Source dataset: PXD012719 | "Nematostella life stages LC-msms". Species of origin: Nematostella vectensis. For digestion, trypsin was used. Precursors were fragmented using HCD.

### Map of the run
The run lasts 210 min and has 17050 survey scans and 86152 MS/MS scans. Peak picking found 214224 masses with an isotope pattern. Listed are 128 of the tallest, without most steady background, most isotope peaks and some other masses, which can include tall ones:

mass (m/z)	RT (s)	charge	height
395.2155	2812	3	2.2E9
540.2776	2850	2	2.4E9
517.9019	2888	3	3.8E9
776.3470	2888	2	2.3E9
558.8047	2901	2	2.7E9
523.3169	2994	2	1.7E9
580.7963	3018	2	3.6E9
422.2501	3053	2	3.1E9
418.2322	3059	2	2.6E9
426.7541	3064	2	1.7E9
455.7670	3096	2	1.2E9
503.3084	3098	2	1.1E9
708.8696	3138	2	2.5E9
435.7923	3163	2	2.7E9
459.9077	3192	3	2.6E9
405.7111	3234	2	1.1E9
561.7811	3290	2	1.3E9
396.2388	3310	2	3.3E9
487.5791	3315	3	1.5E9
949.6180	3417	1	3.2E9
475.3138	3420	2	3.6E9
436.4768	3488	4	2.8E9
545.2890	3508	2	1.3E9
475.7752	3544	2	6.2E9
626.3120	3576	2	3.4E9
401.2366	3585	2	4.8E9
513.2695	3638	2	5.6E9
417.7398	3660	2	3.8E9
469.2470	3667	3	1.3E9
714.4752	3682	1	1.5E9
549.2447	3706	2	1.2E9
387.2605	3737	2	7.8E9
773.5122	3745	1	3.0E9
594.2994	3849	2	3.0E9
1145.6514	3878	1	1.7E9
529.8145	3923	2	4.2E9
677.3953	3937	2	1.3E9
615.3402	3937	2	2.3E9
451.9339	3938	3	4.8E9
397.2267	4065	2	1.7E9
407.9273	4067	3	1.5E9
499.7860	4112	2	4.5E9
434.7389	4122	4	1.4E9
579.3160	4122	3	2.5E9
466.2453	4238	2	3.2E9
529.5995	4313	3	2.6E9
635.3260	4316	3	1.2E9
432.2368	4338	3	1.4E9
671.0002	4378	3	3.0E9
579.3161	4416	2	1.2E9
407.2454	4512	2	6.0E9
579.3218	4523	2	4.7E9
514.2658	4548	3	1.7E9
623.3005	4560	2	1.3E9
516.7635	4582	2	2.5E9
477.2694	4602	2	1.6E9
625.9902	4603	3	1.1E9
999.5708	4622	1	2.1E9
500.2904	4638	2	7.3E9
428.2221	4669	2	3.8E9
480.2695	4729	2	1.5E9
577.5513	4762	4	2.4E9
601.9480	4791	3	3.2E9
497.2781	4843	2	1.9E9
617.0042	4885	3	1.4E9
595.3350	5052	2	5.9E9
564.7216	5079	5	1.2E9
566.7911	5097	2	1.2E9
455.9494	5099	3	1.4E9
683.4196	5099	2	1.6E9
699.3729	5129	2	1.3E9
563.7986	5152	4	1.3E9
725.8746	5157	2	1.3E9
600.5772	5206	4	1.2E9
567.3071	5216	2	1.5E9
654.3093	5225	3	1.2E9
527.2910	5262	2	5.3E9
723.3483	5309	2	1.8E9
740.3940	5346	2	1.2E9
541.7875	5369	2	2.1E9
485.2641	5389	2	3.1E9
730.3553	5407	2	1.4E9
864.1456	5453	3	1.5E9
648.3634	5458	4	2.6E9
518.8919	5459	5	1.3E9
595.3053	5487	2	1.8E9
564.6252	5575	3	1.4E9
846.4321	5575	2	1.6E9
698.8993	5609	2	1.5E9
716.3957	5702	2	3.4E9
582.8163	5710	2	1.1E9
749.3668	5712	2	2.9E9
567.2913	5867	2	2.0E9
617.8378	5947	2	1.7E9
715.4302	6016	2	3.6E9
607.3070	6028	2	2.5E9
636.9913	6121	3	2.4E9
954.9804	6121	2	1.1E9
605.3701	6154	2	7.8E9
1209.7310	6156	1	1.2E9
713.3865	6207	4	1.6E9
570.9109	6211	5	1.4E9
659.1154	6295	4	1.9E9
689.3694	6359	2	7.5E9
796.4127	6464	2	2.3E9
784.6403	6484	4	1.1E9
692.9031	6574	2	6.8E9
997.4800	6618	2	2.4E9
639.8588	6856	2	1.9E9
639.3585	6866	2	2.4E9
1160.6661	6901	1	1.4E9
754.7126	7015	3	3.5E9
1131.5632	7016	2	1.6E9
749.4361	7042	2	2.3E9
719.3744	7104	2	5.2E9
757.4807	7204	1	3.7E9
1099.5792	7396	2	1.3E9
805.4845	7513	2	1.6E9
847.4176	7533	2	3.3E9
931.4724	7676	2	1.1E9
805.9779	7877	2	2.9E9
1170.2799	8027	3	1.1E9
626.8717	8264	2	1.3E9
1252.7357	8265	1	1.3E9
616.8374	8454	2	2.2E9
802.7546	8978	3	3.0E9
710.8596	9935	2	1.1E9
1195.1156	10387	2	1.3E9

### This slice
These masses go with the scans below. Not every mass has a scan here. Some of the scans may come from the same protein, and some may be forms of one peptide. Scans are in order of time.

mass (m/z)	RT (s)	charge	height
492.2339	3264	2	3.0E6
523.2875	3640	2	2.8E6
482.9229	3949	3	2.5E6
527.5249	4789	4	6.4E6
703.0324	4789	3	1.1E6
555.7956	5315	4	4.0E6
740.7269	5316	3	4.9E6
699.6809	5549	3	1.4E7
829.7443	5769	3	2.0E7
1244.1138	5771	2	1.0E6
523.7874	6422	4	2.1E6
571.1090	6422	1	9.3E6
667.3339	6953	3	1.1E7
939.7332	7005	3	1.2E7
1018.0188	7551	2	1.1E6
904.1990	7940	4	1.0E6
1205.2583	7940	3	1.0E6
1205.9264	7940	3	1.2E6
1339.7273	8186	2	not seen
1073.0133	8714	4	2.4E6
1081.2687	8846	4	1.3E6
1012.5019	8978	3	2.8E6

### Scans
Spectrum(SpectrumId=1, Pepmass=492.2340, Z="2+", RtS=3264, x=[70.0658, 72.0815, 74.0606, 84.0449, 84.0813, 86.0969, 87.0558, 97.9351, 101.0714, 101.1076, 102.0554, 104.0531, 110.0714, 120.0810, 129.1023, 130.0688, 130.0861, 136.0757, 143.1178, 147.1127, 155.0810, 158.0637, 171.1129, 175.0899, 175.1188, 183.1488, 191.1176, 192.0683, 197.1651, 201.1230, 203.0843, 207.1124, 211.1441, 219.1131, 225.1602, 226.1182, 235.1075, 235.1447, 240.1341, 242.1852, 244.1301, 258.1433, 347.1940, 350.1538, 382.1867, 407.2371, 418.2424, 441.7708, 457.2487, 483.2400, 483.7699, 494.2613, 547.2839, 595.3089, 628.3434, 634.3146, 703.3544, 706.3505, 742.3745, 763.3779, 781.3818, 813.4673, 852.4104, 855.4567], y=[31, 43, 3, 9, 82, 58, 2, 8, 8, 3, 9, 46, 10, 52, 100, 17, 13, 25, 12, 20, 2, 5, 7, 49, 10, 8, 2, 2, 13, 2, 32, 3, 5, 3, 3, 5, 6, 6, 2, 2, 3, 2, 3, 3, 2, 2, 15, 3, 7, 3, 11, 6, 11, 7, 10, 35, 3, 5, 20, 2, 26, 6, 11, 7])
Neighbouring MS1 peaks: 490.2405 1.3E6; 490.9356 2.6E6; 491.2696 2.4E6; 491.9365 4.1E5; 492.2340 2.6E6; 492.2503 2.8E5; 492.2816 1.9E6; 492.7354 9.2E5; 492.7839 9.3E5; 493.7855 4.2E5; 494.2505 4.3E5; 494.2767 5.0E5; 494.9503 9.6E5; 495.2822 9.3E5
Ion assignments: immonium V 72.0815 | immonium E-H2O 84.0449 | immonium E 102.0554 | immonium M 104.0531 | immonium F 120.0810 | a2 175.0899 | y1 175.1188 | b2 203.0843 | int GSV-H2O 226.1182 | int GSV 244.1301 | b3 350.1538 | y7-H2O^2 382.1867 | y4 418.2424 | y5 547.2839 | y6 634.3146 | y7-H2O 763.3779 | y7 781.3818 | y8 852.4104
Putative peptide: MAFSEGSVR
Estimated confidence: 0.99
From: Carbohydrate-binding domain-containing protein (NEMVEDRAFT_v1g113088, A7SC99)

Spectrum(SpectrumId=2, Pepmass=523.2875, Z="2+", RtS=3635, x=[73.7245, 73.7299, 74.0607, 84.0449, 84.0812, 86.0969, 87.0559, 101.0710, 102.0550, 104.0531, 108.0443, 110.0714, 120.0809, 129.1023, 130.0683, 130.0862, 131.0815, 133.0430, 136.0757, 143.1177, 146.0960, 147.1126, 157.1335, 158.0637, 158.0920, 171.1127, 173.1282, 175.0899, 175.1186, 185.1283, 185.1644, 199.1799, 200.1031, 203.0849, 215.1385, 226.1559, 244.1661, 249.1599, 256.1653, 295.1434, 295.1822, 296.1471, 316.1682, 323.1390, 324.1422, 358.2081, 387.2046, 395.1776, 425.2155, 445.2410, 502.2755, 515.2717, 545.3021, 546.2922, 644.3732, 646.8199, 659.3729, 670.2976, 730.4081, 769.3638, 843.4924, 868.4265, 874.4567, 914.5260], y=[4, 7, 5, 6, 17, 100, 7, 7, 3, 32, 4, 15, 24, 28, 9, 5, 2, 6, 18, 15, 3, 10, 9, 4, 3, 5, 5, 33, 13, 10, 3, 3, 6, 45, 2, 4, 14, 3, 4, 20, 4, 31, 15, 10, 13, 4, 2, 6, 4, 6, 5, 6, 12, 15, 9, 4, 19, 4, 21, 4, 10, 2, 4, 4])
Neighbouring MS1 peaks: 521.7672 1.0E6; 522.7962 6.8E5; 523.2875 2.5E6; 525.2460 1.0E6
Ion assignments: immonium T 74.0607 | immonium K-NH3 84.0812 | immonium L/I 86.0969 | immonium N 87.0559 | immonium M 104.0531 | y1-H2O 129.1023 | y1-NH3 130.0862 | y1 147.1126 | int AL-CO 157.1335 | a2 175.0899 | int AL 185.1283 | b2 203.0849 | int LT 215.1385 | y2-H2O 226.1559 | y2 244.1661 | int ALA 256.1653 | b3 316.1682 | y3 358.2081 | b4 387.2046 | y4 445.2410 | y5 546.2922 | y6 659.3729 | y7 730.4081 | y8 843.4924 | y9 914.5260
Putative peptide: MALALTSNPK
Estimated confidence: 0.99
From: Uncharacterized protein (NEMVEDRAFT_v1g81245, A7RHG5)

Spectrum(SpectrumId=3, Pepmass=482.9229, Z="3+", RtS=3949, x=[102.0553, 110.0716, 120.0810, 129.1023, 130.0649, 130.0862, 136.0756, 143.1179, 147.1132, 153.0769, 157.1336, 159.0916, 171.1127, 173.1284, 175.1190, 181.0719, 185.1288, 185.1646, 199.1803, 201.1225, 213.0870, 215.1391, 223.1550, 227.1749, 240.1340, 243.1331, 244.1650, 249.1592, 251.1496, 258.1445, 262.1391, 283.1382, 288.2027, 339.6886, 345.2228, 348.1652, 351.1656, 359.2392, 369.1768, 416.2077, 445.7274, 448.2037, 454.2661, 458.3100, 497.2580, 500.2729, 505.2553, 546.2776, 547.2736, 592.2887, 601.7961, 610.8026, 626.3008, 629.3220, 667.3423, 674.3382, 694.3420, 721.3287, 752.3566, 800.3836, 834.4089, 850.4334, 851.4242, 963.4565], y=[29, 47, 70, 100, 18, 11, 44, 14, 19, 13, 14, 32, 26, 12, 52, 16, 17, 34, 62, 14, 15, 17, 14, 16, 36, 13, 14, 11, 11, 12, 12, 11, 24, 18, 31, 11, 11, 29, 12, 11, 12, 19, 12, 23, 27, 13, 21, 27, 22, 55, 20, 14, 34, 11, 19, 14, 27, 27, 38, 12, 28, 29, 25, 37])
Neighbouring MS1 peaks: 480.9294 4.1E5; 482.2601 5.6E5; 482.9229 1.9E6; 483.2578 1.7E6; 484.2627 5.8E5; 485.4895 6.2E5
Ion assignments: immonium E 102.0553 | y1 175.1190 | a2 199.1803 | b2 227.1749 | y2 288.2027 | y3 345.2228 | int LEKE 500.2729 | y4 505.2553 | y9^2 546.2776 | y5 592.2887 | y10-H2O^2 601.7961 | y10^2 610.8026 | y11^2 667.3423 | y6 721.3287 | y7 834.4089 | y8 963.4565
Putative peptide: LLEKELESC[+57.0215]GIR
Estimated confidence: 0.90
From: Developmentally-regulated GTP-binding protein 2 (NEMVEDRAFT_v1g179334, A7RLD7)

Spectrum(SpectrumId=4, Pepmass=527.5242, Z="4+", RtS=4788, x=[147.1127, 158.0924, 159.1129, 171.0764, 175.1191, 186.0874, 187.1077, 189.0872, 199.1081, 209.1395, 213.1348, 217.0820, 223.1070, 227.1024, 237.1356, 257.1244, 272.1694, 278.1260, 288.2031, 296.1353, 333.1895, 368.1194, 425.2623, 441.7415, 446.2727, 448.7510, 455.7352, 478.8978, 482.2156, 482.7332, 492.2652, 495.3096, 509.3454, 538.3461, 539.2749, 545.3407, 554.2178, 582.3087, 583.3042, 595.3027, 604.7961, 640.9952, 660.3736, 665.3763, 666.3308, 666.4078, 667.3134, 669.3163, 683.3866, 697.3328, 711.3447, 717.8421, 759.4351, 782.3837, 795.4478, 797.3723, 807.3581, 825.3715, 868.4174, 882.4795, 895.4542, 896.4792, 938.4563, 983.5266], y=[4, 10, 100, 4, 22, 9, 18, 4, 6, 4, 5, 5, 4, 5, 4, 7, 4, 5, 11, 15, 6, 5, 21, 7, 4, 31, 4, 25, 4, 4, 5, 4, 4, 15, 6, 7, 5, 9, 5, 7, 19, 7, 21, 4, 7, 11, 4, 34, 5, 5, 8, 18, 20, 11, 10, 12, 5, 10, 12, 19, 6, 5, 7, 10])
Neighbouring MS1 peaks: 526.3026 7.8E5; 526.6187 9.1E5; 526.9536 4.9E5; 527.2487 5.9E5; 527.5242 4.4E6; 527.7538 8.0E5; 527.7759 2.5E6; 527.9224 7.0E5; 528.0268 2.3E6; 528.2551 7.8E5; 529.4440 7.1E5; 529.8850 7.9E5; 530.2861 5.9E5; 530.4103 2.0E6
Ion assignments: y1-NH3 158.0924 | a2 159.1129 | y1 175.1191 | b2 187.1077 | y3^2 213.1348 | y2 288.2031 | int DDH 368.1194 | y3 425.2623 | y7^2 441.7415 | y8^2 492.2652 | y4 538.3461 | y17^3 640.9952 | y5 666.4078 | y6 795.4478 | y7 882.4795 | y8 983.5266
Putative peptide: SVSVDDHLTGLTSEQIHLR
Estimated confidence: 0.99
From: Isovaleryl-CoA dehydrogenase, mitochondrial (NEMVEDRAFT_v1g194219, A7SWC2)

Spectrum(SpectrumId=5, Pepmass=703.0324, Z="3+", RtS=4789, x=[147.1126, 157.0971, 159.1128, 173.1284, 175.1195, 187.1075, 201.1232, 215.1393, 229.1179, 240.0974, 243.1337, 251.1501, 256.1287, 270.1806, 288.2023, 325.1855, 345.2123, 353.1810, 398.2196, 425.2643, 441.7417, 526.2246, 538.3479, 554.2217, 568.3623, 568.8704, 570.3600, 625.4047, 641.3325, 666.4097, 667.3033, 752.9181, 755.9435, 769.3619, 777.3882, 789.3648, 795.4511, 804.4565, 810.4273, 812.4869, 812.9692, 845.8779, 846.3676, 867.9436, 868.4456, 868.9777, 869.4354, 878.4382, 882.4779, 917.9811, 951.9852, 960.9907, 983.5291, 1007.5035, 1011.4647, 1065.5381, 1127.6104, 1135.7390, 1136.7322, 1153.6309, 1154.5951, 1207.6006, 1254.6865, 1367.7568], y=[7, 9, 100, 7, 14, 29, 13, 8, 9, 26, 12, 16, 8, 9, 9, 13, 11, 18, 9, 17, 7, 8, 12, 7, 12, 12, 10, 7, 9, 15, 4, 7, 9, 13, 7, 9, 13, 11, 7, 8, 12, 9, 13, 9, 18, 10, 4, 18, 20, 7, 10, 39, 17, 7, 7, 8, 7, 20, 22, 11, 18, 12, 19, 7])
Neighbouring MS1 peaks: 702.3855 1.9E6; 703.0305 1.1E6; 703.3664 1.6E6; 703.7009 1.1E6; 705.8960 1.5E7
Same neutral mass as scan 4, at another charge and at about the same time. The peaks in common include scan 4's y2, y3, y4, y5, y6, y7, y7^2 and y8.
Ion assignments: a2 159.1128 | y1 175.1195 | b2 187.1075 | int LT 215.1393 | int HL 251.1501 | b3-H2O 256.1287 | y2 288.2023 | y6^2 398.2196 | y3 425.2643 | y7^2 441.7417 | y4 538.3479 | y5 666.4097 | y13^2 752.9181 | y6 795.4511 | y14^2 810.4273 | y15^2 867.9436 | y15^2 iso1 868.4456 | y7 882.4779 | y17-H2O^2 951.9852 | y17^2 960.9907 | y8 983.5291 | b10 1011.4647 | y10 1153.6309 | b12-H2O 1207.6006 | y11 1254.6865 | y12 1367.7568
Putative peptide: SVSVDDHLTGLTSEQIHLR
Estimated confidence: 0.99
From: Isovaleryl-CoA dehydrogenase, mitochondrial (NEMVEDRAFT_v1g194219, A7SWC2)

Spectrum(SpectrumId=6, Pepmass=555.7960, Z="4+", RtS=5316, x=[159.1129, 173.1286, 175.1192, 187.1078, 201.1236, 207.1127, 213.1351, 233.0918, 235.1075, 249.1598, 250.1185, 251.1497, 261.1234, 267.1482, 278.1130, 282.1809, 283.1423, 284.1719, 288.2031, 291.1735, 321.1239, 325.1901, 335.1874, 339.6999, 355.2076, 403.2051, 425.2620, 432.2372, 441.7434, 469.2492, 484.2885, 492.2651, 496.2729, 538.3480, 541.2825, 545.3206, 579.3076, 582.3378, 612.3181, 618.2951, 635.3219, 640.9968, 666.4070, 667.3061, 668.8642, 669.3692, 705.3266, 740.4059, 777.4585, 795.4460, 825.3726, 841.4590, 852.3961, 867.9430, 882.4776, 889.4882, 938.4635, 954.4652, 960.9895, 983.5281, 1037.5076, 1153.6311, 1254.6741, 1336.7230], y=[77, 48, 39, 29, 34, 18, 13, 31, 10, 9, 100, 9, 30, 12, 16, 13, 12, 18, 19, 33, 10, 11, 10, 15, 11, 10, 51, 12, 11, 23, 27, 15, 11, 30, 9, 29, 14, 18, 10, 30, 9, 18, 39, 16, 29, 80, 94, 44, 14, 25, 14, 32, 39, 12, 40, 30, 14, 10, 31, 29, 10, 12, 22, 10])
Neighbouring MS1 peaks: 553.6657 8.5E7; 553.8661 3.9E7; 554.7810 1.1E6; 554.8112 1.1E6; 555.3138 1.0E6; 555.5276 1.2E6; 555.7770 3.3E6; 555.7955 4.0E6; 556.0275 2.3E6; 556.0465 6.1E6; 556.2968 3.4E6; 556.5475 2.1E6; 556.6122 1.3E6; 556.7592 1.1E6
Against scan 5, the neutral mass is about 113.08 Da heavier. The peaks in common include scan 5's y6, y7, y7^2, y8, y10, y11, y15^2 and y17^2.
Ion assignments: a2 173.1286 | y1 175.1192 | b2 201.1236 | y3^2 213.1351 | b3-H2O 282.1809 | y2 288.2031 | y5-NH3^2 325.1901 | y3 425.2620 | y7^2 441.7434 | y8^2 492.2651 | y4 538.3480 | y17^3 640.9968 | y5 666.4070 | y6 795.4460 | y15^2 867.9430 | y7 882.4776 | y17^2 960.9895 | y8 983.5281 | y10 1153.6311 | y11 1254.6741
Putative peptide: LSVSVDDHLTGLTSEQIHLR
Estimated confidence: 0.99
From: Isovaleryl-CoA dehydrogenase, mitochondrial (NEMVEDRAFT_v1g194219, A7SWC2)

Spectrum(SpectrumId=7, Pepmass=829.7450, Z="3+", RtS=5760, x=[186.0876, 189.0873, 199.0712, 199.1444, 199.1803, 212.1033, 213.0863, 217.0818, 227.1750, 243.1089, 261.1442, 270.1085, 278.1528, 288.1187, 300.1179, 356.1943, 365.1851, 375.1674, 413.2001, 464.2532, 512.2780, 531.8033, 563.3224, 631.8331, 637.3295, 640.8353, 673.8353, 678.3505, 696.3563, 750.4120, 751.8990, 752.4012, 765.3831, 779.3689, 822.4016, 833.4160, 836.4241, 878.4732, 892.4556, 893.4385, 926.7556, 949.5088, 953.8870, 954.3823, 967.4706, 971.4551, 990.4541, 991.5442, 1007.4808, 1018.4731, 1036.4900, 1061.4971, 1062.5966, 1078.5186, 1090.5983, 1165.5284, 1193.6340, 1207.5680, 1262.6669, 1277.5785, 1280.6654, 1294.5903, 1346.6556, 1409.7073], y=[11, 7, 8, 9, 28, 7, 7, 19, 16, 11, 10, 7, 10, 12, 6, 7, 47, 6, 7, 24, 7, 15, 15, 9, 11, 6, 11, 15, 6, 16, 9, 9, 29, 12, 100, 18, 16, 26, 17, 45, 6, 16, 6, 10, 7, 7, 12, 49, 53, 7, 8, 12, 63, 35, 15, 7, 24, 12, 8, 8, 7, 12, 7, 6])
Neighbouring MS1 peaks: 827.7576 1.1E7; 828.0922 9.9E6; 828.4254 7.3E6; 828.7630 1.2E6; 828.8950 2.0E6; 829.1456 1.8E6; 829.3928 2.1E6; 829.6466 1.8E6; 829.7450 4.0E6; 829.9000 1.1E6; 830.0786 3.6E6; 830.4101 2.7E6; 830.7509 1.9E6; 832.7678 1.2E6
Ion assignments: int AN 186.0876 | int SE-CO 189.0873 | int SE-H2O 199.0712 | int VV 199.1444 | a2 199.1803 | int SE 217.0818 | b2 227.1750 | int NAG 243.1089 | int SEA-H2O 270.1085 | y2 278.1528 | int SEA 288.1187 | y3 365.1851 | y4 464.2532 | b11^2 531.8033 | y5 563.3224 | b13-H2O^2 631.8331 | b6 637.3295 | b13^2 640.8353 | y6 678.3505 | b14-H2O^2 696.3563 | b7 750.4120 | y7 765.3831 | y8 822.4016 | b17^2 833.4160 | b9 878.4732 | y9 893.4385 | y10-NH3 990.4541 | y10 1007.4808 | y11-NH3 1061.4971 | b11 1062.5966 | y11 1078.5186 | b12 1193.6340 | y12 1207.5680 | b13 1280.6654 | y13 1294.5903 | b14 1409.7073
Putative peptide: LLSGEHIGALAMSEANAGSDVVSMK
Estimated confidence: 0.99
From: Isovaleryl-CoA dehydrogenase, mitochondrial (NEMVEDRAFT_v1g194219, A7SWC2)

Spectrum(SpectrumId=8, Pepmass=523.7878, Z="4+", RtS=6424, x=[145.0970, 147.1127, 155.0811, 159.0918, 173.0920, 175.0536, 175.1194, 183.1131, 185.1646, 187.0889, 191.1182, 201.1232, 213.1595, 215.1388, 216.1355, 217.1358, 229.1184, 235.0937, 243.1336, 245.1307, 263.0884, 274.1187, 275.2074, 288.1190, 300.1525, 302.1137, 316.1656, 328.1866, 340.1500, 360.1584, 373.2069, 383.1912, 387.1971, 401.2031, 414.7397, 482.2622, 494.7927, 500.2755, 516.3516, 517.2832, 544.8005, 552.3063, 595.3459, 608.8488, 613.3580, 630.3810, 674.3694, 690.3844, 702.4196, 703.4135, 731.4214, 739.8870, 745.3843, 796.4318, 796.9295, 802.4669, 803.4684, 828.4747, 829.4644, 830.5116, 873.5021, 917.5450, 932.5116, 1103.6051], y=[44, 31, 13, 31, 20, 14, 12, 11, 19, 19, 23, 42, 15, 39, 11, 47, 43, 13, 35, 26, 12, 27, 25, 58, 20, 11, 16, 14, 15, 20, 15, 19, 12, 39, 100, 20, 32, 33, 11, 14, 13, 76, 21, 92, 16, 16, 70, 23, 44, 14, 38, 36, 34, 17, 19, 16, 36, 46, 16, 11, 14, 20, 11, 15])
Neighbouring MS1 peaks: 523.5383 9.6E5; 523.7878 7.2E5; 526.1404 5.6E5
Ion assignments: a2 145.0970 | y1 147.1127 | b2-H2O 155.0811 | b2 173.0920 | int LV-CO 185.1646 | int DL-CO 201.1232 | int LV 213.1595 | int EI-CO 215.1388 | int SK 216.1355 | int LM-CO 217.1358 | int DL 229.1184 | int MM-CO 235.0937 | int EI 243.1336 | int LM 245.1307 | int MM 263.0884 | y2 275.2074 | b3 288.1190 | int DLV 328.1866 | int MLD 360.1584 | a4 373.2069 | b4-H2O 383.1912 | b4 401.2031 | b5-H2O 482.2622 | y9^2 494.7927 | b5 500.2755 | y4 516.3516 | y10^2 552.3063 | b6-H2O 595.3459 | y11^2 608.8488 | b6 613.3580 | y12^2 674.3694 | y6 702.4196 | y13^2 739.8870 | y14^2 796.4318 | y14^2 iso1 796.9295 | y7 830.5116 | y8 917.5450 | y10 1103.6051
Putative peptide: TADLVLMMLDASKGEIQKK with an M+1 precursor
Estimated confidence: 0.99
From: Developmentally-regulated GTP-binding protein 2 (NEMVEDRAFT_v1g179334, A7RLD7)

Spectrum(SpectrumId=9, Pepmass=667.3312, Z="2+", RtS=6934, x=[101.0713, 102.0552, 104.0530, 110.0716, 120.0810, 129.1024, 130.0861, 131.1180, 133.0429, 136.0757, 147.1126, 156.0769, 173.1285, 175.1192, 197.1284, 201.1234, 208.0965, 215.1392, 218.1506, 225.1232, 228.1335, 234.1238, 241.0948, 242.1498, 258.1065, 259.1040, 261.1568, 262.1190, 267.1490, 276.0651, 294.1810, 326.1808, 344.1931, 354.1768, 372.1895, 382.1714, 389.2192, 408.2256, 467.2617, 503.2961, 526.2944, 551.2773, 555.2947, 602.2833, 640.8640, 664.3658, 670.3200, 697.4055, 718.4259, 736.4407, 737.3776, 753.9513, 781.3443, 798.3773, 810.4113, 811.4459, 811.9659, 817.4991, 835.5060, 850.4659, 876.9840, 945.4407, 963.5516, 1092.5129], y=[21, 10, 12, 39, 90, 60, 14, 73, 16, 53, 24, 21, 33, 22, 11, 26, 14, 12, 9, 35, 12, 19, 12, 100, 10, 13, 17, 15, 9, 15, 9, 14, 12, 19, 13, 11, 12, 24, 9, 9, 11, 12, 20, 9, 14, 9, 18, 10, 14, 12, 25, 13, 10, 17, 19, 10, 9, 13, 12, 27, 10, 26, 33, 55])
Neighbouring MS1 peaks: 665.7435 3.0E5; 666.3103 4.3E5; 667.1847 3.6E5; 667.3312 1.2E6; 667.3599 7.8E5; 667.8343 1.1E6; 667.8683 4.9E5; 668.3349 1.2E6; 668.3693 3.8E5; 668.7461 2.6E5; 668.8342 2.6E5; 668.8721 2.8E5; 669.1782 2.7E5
Ion assignments: immonium Q 101.0713 | immonium F 120.0810 | y1-H2O 129.1024 | y1-NH3 130.0861 | y1 147.1126 | b2-NH3 225.1232 | b2 242.1498 | y2 294.1810 | b3-NH3 372.1895 | b3 389.2192 | y3 408.2256 | y4 555.2947 | y5 670.3200 | y6-NH3 781.3443 | y6 798.3773 | y7 945.4407 | y8 1092.5129
Putative peptide: LQFFQDFNFK
Estimated confidence: 0.99
From: Carbohydrate-binding domain-containing protein (NEMVEDRAFT_v1g113088, A7SC99)

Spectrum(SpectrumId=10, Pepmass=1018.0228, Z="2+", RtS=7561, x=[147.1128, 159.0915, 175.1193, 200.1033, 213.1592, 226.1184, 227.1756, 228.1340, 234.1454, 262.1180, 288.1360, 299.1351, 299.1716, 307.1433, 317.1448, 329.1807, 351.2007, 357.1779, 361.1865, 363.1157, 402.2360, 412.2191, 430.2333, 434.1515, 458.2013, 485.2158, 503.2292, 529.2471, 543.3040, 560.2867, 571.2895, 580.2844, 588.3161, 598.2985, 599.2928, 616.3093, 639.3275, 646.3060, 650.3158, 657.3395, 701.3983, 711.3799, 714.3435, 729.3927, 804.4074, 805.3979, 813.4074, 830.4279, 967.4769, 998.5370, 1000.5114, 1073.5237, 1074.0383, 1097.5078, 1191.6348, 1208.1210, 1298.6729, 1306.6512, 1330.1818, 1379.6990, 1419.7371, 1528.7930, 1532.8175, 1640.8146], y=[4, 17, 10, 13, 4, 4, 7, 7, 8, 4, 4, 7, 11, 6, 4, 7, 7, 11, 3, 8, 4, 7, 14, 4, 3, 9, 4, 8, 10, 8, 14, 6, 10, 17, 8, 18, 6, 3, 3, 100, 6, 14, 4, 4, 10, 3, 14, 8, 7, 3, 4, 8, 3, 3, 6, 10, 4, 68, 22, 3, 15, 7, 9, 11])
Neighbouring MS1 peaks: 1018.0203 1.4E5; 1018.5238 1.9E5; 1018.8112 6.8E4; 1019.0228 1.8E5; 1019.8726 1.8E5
Ion assignments: y1 147.1128 | immonium W 159.0915 | int II 227.1756 | b2 288.1360 | y2 307.1433 | int TGSA 317.1448 | int GSAI 329.1807 | int PPGV 351.2007 | b5-H2O 485.2158 | b5 503.2292 | y5 560.2867 | a6 588.3161 | b6-H2O 598.2985 | b6 616.3093 | int PLEYF 650.3158 | y6 657.3395 | a7 701.3983 | b7-H2O 711.3799 | b7 729.3927 | y7 804.4074 | y8 967.4769 | y11 1306.6512 | y12 1419.7371 | y13 1532.8175
Putative peptide: WTGSAIIPLEYFPPGVC[+57.0215]K
Estimated confidence: 0.99
From: Carbohydrate-binding domain-containing protein (NEMVEDRAFT_v1g113088, A7SC99)

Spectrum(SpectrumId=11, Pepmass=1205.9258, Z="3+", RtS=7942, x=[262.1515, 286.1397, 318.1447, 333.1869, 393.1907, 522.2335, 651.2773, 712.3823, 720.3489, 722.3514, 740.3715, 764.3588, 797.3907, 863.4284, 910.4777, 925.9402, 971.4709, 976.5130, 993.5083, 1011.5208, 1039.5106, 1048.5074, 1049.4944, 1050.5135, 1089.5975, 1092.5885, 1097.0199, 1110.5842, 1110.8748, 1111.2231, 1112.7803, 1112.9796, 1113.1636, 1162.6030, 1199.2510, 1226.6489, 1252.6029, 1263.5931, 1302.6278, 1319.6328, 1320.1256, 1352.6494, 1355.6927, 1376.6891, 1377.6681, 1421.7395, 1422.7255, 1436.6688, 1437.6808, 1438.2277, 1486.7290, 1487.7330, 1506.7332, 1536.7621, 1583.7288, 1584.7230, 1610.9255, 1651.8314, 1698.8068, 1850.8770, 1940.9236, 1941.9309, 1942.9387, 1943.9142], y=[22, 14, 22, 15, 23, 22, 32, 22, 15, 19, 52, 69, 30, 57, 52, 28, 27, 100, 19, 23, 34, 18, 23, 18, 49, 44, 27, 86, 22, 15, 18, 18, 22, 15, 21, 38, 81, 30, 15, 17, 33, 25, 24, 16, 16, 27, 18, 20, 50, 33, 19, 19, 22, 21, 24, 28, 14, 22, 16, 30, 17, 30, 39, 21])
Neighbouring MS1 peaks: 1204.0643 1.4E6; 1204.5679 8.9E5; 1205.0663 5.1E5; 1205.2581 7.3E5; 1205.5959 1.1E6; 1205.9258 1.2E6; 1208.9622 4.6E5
Ion assignments: y2 262.1515 | b3 286.1397 | y3 393.1907 | y4 522.2335 | y5 651.2773 | b7 740.3715 | y6 764.3588 | b8 797.3907 | y7 863.4284 | b9 910.4777 | y16^2 925.9402 | y8 976.5130 | b10-H2O 993.5083 | b10 1011.5208 | y19^2 1039.5106 | y9 1089.5975 | b11-H2O 1092.5885 | y20^2 1097.0199 | b11 1110.5842 | parent-H2O^3 1199.2510 | y10 1226.6489 | y23^2 1252.6029 | b26^2 1319.6328 | b26^2 iso1 1320.1256 | y25^2 1352.6494 | y11 1355.6927 | b14 1421.7395 | y12 1486.7290 | y12 iso1 1487.7330 | b15 1536.7621 | y16 1850.8770
Putative peptide: LGDLGFHGITVPVDDGGIGSGYMEHIIVLEEMSR with an M+2 precursor
Estimated confidence: 0.99
From: Isovaleryl-CoA dehydrogenase, mitochondrial (NEMVEDRAFT_v1g194219, A7SWC2)

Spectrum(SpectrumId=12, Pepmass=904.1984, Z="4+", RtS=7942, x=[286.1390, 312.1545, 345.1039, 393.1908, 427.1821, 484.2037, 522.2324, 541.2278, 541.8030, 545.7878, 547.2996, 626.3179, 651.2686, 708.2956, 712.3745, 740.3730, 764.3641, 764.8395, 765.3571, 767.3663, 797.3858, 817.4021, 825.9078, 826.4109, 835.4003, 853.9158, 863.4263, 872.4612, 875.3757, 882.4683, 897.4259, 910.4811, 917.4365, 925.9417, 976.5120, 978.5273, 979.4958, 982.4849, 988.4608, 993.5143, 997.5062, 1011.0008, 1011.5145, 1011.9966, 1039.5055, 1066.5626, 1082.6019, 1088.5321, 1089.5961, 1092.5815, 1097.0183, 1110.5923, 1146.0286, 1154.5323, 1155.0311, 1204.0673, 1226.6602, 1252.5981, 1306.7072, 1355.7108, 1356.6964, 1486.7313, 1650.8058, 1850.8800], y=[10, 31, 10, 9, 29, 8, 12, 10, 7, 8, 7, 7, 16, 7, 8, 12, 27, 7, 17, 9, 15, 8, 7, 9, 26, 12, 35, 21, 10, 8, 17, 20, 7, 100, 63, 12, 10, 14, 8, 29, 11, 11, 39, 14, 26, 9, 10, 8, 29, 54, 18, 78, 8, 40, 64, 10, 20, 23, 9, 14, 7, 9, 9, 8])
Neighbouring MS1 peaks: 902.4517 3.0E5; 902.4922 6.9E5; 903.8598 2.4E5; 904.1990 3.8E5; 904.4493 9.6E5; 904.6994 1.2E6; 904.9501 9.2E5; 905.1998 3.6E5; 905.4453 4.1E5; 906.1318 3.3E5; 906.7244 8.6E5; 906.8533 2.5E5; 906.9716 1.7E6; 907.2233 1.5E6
Ion assignments: b3 286.1390 | int PVD 312.1545 | int DDGG 345.1039 | y3 393.1908 | int PVDD 427.1821 | int PVDDG 484.2037 | y4 522.2324 | int PVDDGG 541.2278 | y5 651.2686 | a7 712.3745 | b7 740.3730 | y6 764.3641 | b8 797.3858 | b17^2 825.9078 | b17^2 iso1 826.4109 | y23^3 835.4003 | y14^2 853.9158 | y7 863.4263 | y15^2 897.4259 | b9 910.4811 | y16-NH3^2 917.4365 | y16^2 925.9417 | y8 976.5120 | y17^2 982.4849 | b10-H2O 993.5143 | y18^2 1011.0008 | b10 1011.5145 | y19^2 1039.5055 | a11 1082.6019 | y9 1089.5961 | b11-H2O 1092.5815 | y20^2 1097.0183 | b11 1110.5923 | y21-NH3^2 1146.0286 | y21^2 1154.5323 | y21^2 iso1 1155.0311 | y22^2 1204.0673 | y10 1226.6602 | y23^2 1252.5981 | b13 1306.7072 | y11 1355.7108 | y12 1486.7313 | b17 1650.8058 | y16 1850.8800
Putative peptide: LGDLGFHGITVPVDDGGIGSGYMEHIIVLEEMSR
Estimated confidence: 0.99
From: Isovaleryl-CoA dehydrogenase, mitochondrial (NEMVEDRAFT_v1g194219, A7SWC2)

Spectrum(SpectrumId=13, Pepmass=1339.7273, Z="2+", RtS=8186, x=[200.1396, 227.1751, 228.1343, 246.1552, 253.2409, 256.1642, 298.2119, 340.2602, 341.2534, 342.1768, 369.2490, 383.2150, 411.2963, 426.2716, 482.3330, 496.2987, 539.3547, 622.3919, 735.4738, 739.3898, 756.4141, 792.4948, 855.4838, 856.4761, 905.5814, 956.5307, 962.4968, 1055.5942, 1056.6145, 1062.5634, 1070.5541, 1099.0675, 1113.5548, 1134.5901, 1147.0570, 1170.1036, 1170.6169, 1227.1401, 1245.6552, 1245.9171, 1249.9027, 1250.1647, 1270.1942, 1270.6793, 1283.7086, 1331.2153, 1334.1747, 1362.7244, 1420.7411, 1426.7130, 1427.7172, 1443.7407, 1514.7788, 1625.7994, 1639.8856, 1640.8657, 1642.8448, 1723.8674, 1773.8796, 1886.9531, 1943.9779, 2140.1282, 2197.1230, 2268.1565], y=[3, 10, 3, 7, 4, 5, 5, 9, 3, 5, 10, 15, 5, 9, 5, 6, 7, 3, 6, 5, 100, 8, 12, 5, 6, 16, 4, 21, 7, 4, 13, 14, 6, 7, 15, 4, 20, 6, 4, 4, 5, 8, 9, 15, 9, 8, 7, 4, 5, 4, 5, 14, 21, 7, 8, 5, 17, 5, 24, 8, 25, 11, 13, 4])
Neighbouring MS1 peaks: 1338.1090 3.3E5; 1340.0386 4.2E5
Ion assignments: b2 227.1751 | y2 246.1552 | int LAA 256.1642 | int ILA 298.2119 | b3 340.2602 | int ILAA 369.2490 | y3 383.2150 | b4 411.2963 | b5 482.3330 | y4 496.2987 | b6 539.3547 | b8 735.4738 | y6-NH3 739.3898 | y6 756.4141 | b9 792.4948 | y7 855.4838 | b10 905.5814 | y8 956.5307 | y9 1055.5942 | y19^2 1070.5541 | y20^2 1099.0675 | y21^2 1134.5901 | y22^2 1170.1036 | y10 1170.6169 | y11 1283.7086 | parent-NH3^2 1331.2153 | y12-NH3 1426.7130 | y12-NH3 iso1 1427.7172 | y12 1443.7407 | y13 1514.7788 | y14-NH3 1625.7994 | y14 1642.8448 | y15 1773.8796 | y16 1886.9531 | y17 1943.9779 | y20 2197.1230 | y21 2268.1565
Putative peptide: LILAAGPVGLMQAC[+57.0215]LDVTVPYLHAR
Estimated confidence: 0.99
From: Isovaleryl-CoA dehydrogenase, mitochondrial (NEMVEDRAFT_v1g194219, A7SWC2)

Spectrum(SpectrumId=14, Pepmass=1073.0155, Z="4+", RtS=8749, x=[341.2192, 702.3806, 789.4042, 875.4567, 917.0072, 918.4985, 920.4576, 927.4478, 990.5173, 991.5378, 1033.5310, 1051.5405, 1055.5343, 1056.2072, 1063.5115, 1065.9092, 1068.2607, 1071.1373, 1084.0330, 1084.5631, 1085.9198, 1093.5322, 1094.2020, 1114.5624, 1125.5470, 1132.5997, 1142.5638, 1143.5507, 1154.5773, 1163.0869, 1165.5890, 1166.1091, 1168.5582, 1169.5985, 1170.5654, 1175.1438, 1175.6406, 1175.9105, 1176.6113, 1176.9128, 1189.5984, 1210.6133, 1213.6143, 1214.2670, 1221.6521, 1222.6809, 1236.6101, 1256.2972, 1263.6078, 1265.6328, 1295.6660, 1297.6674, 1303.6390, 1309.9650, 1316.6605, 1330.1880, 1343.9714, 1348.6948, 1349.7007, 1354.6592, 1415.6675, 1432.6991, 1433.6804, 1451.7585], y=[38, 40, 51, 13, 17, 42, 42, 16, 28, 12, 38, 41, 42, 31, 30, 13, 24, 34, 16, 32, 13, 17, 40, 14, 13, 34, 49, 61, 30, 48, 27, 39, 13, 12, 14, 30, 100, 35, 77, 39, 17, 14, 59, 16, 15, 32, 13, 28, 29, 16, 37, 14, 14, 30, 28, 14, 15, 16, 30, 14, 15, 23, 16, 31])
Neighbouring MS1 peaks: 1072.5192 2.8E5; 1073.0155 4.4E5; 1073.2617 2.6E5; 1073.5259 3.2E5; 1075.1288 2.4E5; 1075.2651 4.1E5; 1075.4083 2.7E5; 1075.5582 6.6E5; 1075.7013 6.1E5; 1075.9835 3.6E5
Ion assignments: y6 702.3806 | y7 789.4042 | y8 920.4576 | y9 1033.5310 | y19^2 1055.5343 | y29^3 1093.5322 | y10 1132.5997 | y30^3 1142.5638 | y33^3 1256.2972 | y11 1295.6660 | y13 1451.7585
Putative peptide: GSNTC[+57.0215]ELVFDNC[+57.0215]RIPAENVMGEVNKGVYVLMSGLDIER with an M+3 precursor
Estimated confidence: 0.70
Competing matches: GSN[+0.9840]TC[+57.0215]ELVFDNC[+57.0215]RIPAENVMGEVNKGVYVLMSGLDIER with an M+2 precursor (0.05); GSNTC[+57.0215]ELVFDN[+0.9840]C[+57.0215]RIPAENVMGEVNKGVYVLMSGLDIER with an M+2 precursor (0.05); GSNTC[+57.0215]ELVFDNC[+57.0215]RIPAEN[+0.9840]VMGEVNKGVYVLMSGLDIER with an M+2 precursor (0.05)
A deamidated peptide is hard to tell from a heavier isotope of the unmodified one.
From: Isovaleryl-CoA dehydrogenase, mitochondrial (NEMVEDRAFT_v1g194219, A7SWC2)

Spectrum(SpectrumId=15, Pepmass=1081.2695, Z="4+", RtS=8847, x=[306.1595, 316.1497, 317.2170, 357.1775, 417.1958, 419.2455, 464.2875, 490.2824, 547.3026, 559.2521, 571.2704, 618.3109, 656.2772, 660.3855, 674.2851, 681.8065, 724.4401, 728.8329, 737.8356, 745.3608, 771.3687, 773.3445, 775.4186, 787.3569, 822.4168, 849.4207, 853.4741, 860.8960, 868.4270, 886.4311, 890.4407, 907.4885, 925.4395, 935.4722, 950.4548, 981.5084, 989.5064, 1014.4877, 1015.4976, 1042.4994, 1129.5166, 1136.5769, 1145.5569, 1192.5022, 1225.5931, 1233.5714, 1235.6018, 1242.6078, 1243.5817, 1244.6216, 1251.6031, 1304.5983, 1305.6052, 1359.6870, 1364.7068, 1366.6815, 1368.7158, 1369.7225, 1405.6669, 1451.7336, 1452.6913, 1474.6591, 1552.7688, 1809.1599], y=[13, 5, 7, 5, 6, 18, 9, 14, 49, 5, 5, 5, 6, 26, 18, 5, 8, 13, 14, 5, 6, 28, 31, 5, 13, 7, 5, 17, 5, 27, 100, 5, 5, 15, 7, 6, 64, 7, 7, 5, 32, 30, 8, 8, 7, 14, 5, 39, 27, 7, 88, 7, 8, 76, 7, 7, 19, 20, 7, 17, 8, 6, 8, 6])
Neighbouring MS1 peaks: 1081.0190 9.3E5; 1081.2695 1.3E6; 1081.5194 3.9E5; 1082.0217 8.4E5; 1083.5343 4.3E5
Ion assignments: nothing assigned
Putative peptide: not identified

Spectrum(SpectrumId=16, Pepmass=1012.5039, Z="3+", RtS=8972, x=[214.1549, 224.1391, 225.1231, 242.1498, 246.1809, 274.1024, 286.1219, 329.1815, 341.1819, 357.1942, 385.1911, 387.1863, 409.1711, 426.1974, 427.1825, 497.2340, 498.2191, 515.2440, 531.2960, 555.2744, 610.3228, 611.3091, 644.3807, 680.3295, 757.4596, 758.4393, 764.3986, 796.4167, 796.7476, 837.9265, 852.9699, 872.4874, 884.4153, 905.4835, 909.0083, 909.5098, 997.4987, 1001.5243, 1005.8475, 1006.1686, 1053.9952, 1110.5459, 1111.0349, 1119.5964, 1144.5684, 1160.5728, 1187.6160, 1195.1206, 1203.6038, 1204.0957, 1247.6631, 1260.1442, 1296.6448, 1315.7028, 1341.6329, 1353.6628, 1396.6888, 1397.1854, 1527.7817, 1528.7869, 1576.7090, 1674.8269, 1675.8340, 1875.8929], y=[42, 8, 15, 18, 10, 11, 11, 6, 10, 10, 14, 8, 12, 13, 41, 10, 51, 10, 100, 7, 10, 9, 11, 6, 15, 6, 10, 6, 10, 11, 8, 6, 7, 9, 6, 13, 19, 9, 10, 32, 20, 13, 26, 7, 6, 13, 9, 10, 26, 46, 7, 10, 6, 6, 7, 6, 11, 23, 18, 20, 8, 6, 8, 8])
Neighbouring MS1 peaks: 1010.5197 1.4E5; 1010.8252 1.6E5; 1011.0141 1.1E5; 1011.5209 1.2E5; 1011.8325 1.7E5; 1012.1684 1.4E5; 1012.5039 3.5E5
Ion assignments: nothing assigned
Putative peptide: no confident match

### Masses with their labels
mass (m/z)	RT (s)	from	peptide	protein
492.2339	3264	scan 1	MAFSEGSVR	Carbohydrate-binding domain-containing protein (A7SC99)
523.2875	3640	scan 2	MALALTSNPK	Uncharacterized protein (A7RHG5)
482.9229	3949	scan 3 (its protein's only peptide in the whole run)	LLEKELESC[+57.0215]GIR	Developmentally-regulated GTP-binding protein 2 (A7RLD7) (rests on one peptide)
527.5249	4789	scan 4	SVSVDDHLTGLTSEQIHLR	Isovaleryl-CoA dehydrogenase, mitochondrial (A7SWC2)
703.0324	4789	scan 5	SVSVDDHLTGLTSEQIHLR	Isovaleryl-CoA dehydrogenase, mitochondrial (A7SWC2)
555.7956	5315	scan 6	LSVSVDDHLTGLTSEQIHLR	Isovaleryl-CoA dehydrogenase, mitochondrial (A7SWC2)
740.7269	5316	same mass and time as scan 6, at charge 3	LSVSVDDHLTGLTSEQIHLR	Isovaleryl-CoA dehydrogenase, mitochondrial (A7SWC2)
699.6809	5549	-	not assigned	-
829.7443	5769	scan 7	LLSGEHIGALAMSEANAGSDVVSMK	Isovaleryl-CoA dehydrogenase, mitochondrial (A7SWC2)
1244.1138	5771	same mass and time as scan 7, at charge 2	LLSGEHIGALAMSEANAGSDVVSMK	Isovaleryl-CoA dehydrogenase, mitochondrial (A7SWC2)
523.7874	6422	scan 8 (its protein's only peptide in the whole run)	TADLVLMMLDASKGEIQKK with an M+1 precursor	Developmentally-regulated GTP-binding protein 2 (A7RLD7) (rests on one peptide)
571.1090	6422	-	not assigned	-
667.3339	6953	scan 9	LQFFQDFNFK	Carbohydrate-binding domain-containing protein (A7SC99)
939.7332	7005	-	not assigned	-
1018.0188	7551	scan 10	WTGSAIIPLEYFPPGVC[+57.0215]K	Carbohydrate-binding domain-containing protein (A7SC99)
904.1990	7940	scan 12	LGDLGFHGITVPVDDGGIGSGYMEHIIVLEEMSR	Isovaleryl-CoA dehydrogenase, mitochondrial (A7SWC2)
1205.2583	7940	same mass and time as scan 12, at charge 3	LGDLGFHGITVPVDDGGIGSGYMEHIIVLEEMSR	Isovaleryl-CoA dehydrogenase, mitochondrial (A7SWC2)
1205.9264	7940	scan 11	LGDLGFHGITVPVDDGGIGSGYMEHIIVLEEMSR with an M+2 precursor	Isovaleryl-CoA dehydrogenase, mitochondrial (A7SWC2)
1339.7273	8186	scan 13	LILAAGPVGLMQAC[+57.0215]LDVTVPYLHAR	Isovaleryl-CoA dehydrogenase, mitochondrial (A7SWC2)
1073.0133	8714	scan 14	GSNTC[+57.0215]ELVFDNC[+57.0215]RIPAENVMGEVNKGVYVLMSGLDIER with an M+3 precursor (uncertain)	Isovaleryl-CoA dehydrogenase, mitochondrial (A7SWC2)
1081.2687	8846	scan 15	not assigned	-
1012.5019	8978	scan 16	not assigned	-

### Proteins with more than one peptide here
- Scans 1, 9 and 10: 3 peptides of Carbohydrate-binding domain-containing protein (NEMVEDRAFT_v1g113088, A7SC99). These scans cover residues 38-46, 130-147 and 180-189 of its 208 residues.
- Scans 3 and 8: 2 peptides of Developmentally-regulated GTP-binding protein 2 (NEMVEDRAFT_v1g179334, A7RLD7). These scans cover residues 140-170 of its 365 residues.
- Scans 4, 5, 6, 7, 11, 12, 13 and 14: 6 peptides of Isovaleryl-CoA dehydrogenase, mitochondrial (NEMVEDRAFT_v1g194219, A7SWC2). These scans cover residues 30-49, 83-116, 152-176 and 246-308 of its 422 residues.